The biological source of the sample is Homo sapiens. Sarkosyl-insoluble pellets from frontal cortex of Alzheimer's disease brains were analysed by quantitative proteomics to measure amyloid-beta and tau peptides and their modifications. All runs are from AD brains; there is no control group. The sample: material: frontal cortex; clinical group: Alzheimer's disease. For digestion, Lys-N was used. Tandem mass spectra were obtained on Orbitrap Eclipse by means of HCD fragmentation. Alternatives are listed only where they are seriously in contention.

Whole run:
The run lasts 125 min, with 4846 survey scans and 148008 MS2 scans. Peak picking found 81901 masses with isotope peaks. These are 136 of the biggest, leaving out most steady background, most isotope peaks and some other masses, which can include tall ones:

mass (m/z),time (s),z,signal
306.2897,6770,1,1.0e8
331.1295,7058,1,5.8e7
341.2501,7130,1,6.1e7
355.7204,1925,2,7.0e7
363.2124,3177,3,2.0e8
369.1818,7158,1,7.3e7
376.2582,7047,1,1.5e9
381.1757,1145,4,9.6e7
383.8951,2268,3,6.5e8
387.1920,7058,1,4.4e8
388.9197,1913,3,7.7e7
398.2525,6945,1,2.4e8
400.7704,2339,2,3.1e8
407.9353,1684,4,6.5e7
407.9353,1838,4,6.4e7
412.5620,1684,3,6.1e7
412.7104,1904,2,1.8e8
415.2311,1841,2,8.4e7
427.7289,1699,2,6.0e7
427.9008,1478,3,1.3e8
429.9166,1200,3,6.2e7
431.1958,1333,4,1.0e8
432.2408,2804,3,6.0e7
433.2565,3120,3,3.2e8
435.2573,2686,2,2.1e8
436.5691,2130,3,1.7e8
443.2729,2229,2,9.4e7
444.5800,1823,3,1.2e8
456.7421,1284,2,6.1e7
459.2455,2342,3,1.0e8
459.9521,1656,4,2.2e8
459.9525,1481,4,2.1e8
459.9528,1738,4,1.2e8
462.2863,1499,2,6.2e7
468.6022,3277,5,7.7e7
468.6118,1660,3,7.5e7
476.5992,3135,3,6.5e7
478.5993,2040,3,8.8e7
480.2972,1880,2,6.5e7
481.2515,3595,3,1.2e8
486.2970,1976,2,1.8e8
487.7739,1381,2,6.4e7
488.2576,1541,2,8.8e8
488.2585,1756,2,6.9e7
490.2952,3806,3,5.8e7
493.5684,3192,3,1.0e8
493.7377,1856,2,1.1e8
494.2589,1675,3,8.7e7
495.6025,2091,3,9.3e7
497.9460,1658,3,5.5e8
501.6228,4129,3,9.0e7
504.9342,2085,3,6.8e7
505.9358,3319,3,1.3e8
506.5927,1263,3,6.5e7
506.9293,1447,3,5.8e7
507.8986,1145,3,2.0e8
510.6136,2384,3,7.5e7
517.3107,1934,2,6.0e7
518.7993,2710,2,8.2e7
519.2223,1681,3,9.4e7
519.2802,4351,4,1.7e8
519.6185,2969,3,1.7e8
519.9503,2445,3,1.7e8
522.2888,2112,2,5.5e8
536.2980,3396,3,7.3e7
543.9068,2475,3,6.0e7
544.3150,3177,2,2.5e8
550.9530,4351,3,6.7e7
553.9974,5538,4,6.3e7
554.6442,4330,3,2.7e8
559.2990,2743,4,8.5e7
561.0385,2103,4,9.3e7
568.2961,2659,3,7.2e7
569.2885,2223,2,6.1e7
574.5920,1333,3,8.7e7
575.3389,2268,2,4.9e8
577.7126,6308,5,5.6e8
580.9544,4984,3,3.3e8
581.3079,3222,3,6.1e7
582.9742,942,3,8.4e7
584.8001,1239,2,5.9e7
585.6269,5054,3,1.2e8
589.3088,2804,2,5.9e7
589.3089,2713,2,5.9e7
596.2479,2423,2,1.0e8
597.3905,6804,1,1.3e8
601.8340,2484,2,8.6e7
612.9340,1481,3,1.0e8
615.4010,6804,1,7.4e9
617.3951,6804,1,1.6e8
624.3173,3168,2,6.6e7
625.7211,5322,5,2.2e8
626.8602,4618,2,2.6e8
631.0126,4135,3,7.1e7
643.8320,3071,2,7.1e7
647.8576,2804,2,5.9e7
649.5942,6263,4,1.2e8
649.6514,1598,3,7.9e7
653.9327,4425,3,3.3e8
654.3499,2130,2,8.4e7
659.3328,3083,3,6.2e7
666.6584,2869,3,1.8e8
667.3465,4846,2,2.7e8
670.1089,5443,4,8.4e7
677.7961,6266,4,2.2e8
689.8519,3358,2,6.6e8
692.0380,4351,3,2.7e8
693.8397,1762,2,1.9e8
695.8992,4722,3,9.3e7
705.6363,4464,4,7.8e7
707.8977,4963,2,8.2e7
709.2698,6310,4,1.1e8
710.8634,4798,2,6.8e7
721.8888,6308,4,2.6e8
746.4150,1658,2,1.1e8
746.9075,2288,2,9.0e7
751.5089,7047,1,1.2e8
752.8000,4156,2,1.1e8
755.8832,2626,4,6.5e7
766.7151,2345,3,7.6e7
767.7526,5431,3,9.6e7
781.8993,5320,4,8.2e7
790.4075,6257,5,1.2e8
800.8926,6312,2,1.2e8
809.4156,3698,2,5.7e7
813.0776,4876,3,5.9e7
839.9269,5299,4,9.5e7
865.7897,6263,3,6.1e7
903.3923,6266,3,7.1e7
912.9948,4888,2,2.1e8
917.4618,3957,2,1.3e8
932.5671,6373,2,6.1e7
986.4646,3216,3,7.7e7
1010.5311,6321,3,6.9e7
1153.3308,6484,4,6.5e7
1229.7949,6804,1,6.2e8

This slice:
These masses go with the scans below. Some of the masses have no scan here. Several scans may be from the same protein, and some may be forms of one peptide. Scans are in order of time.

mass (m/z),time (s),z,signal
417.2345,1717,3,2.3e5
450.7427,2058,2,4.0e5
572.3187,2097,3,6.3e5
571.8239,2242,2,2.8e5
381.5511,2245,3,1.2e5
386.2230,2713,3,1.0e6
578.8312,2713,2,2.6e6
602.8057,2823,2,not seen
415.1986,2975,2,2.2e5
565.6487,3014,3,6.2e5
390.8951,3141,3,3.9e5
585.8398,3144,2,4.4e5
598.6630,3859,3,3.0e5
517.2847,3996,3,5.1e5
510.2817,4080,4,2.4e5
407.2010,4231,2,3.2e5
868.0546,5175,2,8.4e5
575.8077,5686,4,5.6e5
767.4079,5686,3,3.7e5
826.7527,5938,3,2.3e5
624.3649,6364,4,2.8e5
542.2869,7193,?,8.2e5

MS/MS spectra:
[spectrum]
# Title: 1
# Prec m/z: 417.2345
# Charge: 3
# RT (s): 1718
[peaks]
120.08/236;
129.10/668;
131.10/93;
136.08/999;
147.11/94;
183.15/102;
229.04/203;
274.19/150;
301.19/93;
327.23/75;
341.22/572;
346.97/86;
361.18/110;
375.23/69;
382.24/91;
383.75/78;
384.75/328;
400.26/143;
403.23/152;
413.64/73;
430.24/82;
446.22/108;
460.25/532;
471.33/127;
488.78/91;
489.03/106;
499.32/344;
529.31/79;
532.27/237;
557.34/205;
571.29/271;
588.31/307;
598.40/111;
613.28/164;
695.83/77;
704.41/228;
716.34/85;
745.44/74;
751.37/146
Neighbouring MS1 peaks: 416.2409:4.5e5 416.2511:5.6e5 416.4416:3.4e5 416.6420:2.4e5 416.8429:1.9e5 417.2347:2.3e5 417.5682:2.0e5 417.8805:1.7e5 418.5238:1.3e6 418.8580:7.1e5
Proposed sequence: KATVVYQGERV (confident, 99%)
What each peak is:
y2 274.19
y3 403.23
y4 460.25
y5 588.31
y6 751.37
b3 301.19
b4 400.26
b5 499.32
y5-NH3 571.29
b4-H2O 382.24
imm Y 136.08

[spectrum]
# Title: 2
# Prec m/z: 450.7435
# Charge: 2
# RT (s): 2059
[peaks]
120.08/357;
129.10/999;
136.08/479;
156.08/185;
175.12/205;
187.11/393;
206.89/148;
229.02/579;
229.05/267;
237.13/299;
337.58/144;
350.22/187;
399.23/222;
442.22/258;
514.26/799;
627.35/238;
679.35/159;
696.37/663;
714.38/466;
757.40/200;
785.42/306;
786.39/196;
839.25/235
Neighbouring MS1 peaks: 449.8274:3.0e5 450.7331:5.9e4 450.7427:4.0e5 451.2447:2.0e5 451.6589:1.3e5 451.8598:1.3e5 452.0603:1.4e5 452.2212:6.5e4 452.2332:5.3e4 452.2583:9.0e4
Proposed sequence: KGNVDISAP (confident, 99%)
What each peak is:
y2 187.11
b4 399.23
b5 514.26
b6 627.35
b7 714.38
b8 785.42
b7-H2O 696.37

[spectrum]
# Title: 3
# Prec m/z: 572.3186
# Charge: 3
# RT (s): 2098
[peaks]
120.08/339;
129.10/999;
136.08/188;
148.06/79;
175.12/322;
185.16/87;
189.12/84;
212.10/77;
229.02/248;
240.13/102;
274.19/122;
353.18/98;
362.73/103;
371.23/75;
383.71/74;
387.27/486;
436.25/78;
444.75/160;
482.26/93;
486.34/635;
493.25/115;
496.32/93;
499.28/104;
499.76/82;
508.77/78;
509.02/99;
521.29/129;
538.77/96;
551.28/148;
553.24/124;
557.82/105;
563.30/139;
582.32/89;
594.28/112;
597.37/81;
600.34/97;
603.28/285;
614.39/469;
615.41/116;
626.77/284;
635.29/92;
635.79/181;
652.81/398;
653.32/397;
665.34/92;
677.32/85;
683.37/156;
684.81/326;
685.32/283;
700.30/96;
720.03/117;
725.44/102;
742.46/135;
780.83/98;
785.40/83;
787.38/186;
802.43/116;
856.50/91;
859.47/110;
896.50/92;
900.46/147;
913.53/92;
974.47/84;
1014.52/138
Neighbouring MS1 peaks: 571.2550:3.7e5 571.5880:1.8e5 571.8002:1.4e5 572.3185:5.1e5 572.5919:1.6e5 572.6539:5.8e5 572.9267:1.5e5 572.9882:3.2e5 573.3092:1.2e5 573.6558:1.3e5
Proposed sequence: KEIQTTTGNQQVLVR (confident, 99%)
What each peak is:
y1 175.12
y2 274.19
y3 387.27
y4 486.34
y5 614.39
y6 742.46
y7 856.50
y8 913.53
b3 371.23
b4 499.28
b5 600.34
b7 802.43
b10++ 551.28
y5-NH3 597.37
y6-NH3 725.44
y8-NH3 896.50
b2-H2O 240.13
b4-NH3 482.26
b5-H2O 582.32
b6-H2O 683.37
b7-NH3 785.40

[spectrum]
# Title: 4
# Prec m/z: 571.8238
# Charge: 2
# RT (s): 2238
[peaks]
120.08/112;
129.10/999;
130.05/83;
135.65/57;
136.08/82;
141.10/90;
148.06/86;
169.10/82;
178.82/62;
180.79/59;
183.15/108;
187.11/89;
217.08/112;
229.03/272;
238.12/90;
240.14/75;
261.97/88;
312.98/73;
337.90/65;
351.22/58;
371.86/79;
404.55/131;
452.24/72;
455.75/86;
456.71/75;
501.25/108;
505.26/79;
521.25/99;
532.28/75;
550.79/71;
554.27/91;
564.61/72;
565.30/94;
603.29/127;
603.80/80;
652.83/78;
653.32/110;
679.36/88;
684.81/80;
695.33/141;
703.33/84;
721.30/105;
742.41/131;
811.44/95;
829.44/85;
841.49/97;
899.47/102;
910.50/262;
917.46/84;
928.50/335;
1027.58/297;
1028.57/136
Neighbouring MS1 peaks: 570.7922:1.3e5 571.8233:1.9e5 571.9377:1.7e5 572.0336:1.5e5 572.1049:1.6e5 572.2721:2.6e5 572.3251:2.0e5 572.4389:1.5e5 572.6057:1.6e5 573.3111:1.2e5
Proposed sequence: KVKGDVDVSVP (probable, 85%)
What each peak is:
b7 742.41
b8 841.49
b9 928.50
b10 1027.58
b9-H2O 910.50
b9-H2O++ 455.75

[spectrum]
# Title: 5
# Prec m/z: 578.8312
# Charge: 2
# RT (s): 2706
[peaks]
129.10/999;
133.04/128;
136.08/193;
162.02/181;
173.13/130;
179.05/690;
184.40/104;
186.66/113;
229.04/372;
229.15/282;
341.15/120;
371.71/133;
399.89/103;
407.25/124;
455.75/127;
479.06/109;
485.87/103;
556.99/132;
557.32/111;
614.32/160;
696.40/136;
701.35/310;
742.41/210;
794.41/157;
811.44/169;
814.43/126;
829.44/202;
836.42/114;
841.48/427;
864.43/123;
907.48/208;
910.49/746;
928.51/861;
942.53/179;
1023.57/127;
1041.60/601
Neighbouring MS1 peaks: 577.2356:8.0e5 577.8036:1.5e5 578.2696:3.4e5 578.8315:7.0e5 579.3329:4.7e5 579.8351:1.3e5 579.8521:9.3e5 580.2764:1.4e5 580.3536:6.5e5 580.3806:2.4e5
Proposed sequence: KVKGDVDVSLP (probable, 90%)
What each peak is:
y2 229.15
b7 742.41
b7++ 371.71
b8 841.48
b9 928.51
b10 1041.60
b9-H2O 910.49
b9-H2O++ 455.75
b10-H2O 1023.57

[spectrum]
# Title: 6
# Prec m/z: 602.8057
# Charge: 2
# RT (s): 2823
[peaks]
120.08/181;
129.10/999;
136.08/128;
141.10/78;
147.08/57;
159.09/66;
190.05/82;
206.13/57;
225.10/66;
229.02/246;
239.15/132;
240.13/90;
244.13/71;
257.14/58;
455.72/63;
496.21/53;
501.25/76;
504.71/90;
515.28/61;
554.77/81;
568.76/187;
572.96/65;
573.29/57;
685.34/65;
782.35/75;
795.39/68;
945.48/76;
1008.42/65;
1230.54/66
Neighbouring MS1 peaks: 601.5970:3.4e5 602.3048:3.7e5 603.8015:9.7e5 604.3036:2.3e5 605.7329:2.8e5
Proposed sequence: KMPEM[Oxidation]SIKPQ (possible, 55%)
What each peak is:
y1 147.08
y2 244.13
y8 945.48

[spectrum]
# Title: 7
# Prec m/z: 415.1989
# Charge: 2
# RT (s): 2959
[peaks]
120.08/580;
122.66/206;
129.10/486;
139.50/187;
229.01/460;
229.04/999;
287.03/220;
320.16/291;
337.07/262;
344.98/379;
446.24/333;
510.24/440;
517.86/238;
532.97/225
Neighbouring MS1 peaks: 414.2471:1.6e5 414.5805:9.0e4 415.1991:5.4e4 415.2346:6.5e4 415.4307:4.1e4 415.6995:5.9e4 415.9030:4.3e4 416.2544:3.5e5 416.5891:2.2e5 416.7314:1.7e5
Proposed sequence: KFSM[Oxidation]PGF (possible, 60%)
What each peak is:
y3 320.16
b4 510.24
imm F 120.08

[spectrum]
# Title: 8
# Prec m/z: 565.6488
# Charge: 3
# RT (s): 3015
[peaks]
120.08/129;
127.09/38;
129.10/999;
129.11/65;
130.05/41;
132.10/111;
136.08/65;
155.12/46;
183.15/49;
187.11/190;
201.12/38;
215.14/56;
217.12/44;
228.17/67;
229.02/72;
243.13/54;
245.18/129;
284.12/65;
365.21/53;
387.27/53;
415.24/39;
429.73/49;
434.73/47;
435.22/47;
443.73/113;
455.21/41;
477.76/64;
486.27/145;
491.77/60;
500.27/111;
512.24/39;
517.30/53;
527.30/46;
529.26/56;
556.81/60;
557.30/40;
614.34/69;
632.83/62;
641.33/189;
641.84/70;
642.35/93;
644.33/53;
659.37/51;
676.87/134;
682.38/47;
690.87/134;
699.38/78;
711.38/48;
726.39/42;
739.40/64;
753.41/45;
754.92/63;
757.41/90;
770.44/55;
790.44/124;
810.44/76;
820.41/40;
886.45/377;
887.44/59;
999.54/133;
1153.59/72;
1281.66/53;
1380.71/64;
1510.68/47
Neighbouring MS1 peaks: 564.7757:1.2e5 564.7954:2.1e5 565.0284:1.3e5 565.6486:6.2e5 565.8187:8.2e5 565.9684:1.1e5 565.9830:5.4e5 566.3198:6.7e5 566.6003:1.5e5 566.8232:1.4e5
Proposed sequence: KVEGDLKGPEIDVKAP (confident, 99%)
What each peak is:
y2 187.11
y10++ 527.30
b2 228.17
b5 529.26
b6 642.35
b7 770.44
b12 1281.66
b12++ 641.33
b13++ 690.87
b14++ 754.92
b15++ 790.44
b5-NH3 512.24
b7-NH3 753.41
b8-NH3 810.44
b12-NH3++ 632.83
internal GPE 284.12
internal PEID 455.21

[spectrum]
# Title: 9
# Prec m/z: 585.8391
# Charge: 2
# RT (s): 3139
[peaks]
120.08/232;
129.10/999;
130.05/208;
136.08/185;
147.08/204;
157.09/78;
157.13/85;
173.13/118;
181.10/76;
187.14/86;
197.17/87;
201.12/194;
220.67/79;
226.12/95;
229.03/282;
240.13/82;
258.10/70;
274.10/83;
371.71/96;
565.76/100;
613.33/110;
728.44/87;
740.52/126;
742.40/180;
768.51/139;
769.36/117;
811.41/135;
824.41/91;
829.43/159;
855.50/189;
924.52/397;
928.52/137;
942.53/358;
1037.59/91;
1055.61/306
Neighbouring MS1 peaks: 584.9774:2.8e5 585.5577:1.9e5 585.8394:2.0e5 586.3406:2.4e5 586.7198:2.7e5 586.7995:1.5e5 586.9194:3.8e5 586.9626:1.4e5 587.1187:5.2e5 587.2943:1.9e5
Proposed sequence: KVKGDVDISLP (probable, 90%)
What each peak is:
b7++ 371.71
b8 855.50
b9 942.53
b10 1055.61
b9-H2O 924.52
b10-H2O 1037.59

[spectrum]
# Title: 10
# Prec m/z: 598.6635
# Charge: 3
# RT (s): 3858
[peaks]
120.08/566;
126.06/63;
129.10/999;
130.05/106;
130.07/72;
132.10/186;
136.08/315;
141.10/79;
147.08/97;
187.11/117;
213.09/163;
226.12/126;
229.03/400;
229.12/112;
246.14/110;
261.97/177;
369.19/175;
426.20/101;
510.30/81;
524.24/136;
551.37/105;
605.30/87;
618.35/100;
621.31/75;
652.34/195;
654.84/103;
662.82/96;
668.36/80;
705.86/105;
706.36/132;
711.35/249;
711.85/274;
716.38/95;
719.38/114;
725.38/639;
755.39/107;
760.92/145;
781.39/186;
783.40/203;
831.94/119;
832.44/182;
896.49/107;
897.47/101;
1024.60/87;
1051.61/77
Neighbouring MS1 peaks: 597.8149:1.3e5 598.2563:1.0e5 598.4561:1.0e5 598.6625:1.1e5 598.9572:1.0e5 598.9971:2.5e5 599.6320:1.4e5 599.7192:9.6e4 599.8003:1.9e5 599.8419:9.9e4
Proposed sequence: KGPQVSGELKGPGVDVNL (probable, 90%)
What each peak is:
y1 132.10
y2 246.14
b5 510.30
b8 783.40
b9 896.49
b13++ 618.35
b15++ 725.38
b17++ 831.94
y2-NH3 229.12
b15-H2O++ 716.38
b17++ iso1 832.44

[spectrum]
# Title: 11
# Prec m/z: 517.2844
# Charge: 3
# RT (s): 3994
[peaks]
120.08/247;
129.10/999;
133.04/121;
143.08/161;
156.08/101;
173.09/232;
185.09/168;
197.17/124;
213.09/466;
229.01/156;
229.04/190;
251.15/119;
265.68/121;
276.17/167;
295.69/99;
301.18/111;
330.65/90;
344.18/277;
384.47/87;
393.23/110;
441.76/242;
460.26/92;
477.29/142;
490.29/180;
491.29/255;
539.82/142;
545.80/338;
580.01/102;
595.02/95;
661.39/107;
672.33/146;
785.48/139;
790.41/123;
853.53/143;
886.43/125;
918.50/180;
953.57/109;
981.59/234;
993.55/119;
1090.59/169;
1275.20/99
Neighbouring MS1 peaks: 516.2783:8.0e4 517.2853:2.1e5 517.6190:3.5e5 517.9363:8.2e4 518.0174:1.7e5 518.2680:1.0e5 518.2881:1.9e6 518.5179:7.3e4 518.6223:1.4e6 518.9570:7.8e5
Proposed sequence: KISMPDVDLHLKGP (confident, 99%)
What each peak is:
y2 173.09
y3 301.18
y5++ 276.17
y9 993.55
y10 1090.59
y10++ 545.80
b4 460.26
b6 672.33
b8 886.43

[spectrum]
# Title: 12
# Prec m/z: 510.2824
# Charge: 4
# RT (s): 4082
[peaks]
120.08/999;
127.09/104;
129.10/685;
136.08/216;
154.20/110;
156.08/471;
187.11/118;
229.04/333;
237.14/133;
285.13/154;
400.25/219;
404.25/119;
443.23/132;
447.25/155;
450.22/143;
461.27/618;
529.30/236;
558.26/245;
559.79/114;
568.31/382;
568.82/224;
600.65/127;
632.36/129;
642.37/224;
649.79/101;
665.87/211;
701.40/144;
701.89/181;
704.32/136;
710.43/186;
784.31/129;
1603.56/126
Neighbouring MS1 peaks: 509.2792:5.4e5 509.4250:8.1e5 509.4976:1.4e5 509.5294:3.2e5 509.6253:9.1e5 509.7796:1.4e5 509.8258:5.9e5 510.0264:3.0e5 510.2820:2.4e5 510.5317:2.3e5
Proposed sequence: KGPRISAPNVDFNLEGPKV (probable, 90%)
What each peak is:
y4 400.25
y5 529.30
y6 642.37
b7 710.43
b8++ 404.25
b9++ 461.27
b11++ 568.31
b11-NH3++ 559.79
imm F 120.08

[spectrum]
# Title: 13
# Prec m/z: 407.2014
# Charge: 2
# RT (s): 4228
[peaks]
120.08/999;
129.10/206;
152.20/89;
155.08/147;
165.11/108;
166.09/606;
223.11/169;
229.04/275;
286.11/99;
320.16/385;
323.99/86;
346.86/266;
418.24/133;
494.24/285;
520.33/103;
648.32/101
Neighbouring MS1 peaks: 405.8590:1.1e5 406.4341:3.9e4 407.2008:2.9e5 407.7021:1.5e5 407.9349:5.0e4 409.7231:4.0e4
Proposed sequence: KFSMPGF (probable, 95%)
What each peak is:
y1 166.09
y2 223.11
y3 320.16
b4 494.24
b6 648.32
internal PG 155.08
imm F 120.08

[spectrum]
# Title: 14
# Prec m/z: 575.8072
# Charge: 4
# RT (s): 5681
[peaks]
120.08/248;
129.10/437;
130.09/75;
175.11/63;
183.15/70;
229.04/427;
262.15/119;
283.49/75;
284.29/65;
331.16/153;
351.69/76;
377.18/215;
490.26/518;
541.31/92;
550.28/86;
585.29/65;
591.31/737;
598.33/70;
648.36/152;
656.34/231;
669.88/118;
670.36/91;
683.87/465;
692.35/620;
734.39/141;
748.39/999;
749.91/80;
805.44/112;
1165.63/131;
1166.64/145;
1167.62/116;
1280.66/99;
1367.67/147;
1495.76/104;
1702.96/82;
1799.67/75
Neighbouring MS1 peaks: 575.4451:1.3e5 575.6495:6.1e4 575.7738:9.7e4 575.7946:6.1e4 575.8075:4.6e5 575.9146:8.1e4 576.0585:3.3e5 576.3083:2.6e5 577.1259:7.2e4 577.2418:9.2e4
Proposed sequence: KSDPIQEIRDLAEITTLDRS (confident, 99%)
What each peak is:
y2 262.15
y3 377.18
y4 490.26
y5 591.31
y6 692.35
y7 805.44
b3 331.16
b5 541.31
b11++ 648.36
b12++ 683.87
b13 1495.76
b13++ 748.39

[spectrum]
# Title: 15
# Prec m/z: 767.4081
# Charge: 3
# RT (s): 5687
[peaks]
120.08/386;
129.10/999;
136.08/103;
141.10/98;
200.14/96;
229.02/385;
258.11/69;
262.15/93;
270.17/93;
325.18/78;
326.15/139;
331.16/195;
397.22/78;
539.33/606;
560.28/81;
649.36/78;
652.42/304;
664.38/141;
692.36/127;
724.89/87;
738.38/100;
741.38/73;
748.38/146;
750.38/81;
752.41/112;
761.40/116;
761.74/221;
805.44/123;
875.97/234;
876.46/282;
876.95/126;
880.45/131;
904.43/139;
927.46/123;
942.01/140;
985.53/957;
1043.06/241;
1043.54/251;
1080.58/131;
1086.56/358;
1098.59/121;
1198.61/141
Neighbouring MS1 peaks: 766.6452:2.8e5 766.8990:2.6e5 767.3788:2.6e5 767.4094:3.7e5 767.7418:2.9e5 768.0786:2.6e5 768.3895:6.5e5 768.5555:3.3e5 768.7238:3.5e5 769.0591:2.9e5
The same neutral mass as scan 14, in a different charge state and at about the same time. The peaks in common include that scan's b3, b13++, y2, y6 and y7.
Proposed sequence: KSDPIQEIRDLAEITTLDRS (probable, 90%)
What each peak is:
y2 262.15
y6 692.36
y7 805.44
y15++ 880.45
y17++ 985.53
y18++ 1043.06
y19++ 1086.56
b3 331.16
b13++ 748.38
prec-H2O+++ 761.40
prec-NH3+++ 761.74

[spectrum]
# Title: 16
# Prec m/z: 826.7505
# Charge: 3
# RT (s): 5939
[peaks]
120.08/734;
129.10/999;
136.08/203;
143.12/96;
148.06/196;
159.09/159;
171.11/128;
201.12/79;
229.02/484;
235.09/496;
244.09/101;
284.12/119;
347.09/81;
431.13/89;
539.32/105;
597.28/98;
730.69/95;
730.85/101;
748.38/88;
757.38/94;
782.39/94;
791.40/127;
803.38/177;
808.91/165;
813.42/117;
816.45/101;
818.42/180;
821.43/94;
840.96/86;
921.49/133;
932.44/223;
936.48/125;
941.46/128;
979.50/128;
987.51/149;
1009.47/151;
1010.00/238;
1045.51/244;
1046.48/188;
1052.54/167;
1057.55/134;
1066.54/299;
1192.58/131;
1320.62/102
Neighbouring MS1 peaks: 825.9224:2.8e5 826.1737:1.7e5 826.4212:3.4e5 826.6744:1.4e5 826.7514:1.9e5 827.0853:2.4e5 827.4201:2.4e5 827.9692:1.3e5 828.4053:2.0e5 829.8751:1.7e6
Proposed sequence: KEDTESLEIFQNEVARQLISE (probable, 90%)
What each peak is:
y1 148.06
y2 235.09
y7 816.45
b7 803.38
b8 932.44
b9 1045.51
b10 1192.58
b11 1320.62
imm F 120.08

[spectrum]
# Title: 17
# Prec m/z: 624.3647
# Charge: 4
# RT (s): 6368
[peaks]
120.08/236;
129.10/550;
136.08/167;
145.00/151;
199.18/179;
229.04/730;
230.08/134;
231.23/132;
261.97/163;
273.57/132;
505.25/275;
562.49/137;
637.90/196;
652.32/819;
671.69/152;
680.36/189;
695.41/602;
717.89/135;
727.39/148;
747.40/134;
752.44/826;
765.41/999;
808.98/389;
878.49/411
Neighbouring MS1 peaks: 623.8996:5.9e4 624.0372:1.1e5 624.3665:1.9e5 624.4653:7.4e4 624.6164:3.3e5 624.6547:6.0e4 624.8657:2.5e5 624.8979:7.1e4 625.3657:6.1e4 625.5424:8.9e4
Proposed sequence: KINRLPTPIAGLDNIILFLRGC[Carbamidomethyl] (probable, 90%)
What each peak is:
y4 505.25
y5 652.32
y6 765.41
y7 878.49
b12++ 637.90
b13++ 695.41
b14++ 752.44
b15++ 808.98
internal DN 230.08
imm F 120.08

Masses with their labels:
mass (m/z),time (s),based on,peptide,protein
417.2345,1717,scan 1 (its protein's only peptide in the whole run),KATVVYQGERV,APOH (rests on one peptide)
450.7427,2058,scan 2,KGNVDISAP,AHNAK
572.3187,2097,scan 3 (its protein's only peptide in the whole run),KEIQTTTGNQQVLVR,RDH11 (rests on one peptide)
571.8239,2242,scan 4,KVKGDVDVSVP,AHNAK
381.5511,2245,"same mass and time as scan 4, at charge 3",KVKGDVDVSVP,AHNAK
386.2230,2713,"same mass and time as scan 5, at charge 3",KVKGDVDVSLP,AHNAK
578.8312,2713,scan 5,KVKGDVDVSLP,AHNAK
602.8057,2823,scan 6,KMPEM[Oxidation]SIKPQ (uncertain),"AHNAK, if the peptide is right"
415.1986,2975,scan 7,KFSM[Oxidation]PGF (uncertain),"AHNAK, if the peptide is right"
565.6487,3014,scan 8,KVEGDLKGPEIDVKAP,AHNAK
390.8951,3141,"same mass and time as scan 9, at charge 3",KVKGDVDISLP,AHNAK
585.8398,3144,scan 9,KVKGDVDISLP,AHNAK
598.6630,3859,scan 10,KGPQVSGELKGPGVDVNL,AHNAK
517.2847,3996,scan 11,KISMPDVDLHLKGP,AHNAK
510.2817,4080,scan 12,KGPRISAPNVDFNLEGPKV,AHNAK
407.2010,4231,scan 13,KFSMPGF,AHNAK
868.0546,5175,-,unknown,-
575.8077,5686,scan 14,KSDPIQEIRDLAEITTLDRS,ERP44
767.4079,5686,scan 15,KSDPIQEIRDLAEITTLDRS,ERP44
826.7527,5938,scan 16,KEDTESLEIFQNEVARQLISE,ERP44
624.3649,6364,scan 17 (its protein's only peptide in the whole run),KINRLPTPIAGLDNIILFLRGC[Carbamidomethyl],LIMCH1 (rests on one peptide)
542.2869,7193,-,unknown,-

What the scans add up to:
- Scans 2, 4, 5, 8, 9, 10, 11, 12 and 13: 9 peptides of Neuroblast differentiation-associated protein AHNAK (AHNAK, Q09666). These scans cover residues 817-830, 884-890, 1082-1090, 1208-1218, 1603-1618, 2130-2140, 2976-2986 and 5425-5461 of its 5890 residues. Scans 6 and 7 may belong here too.
- Scans 14, 15 and 16: 2 peptides of Endoplasmic reticulum resident protein 44 (ERP44, Q9BS26). These scans cover residues 140-159 and 270-290 of its 406 residues.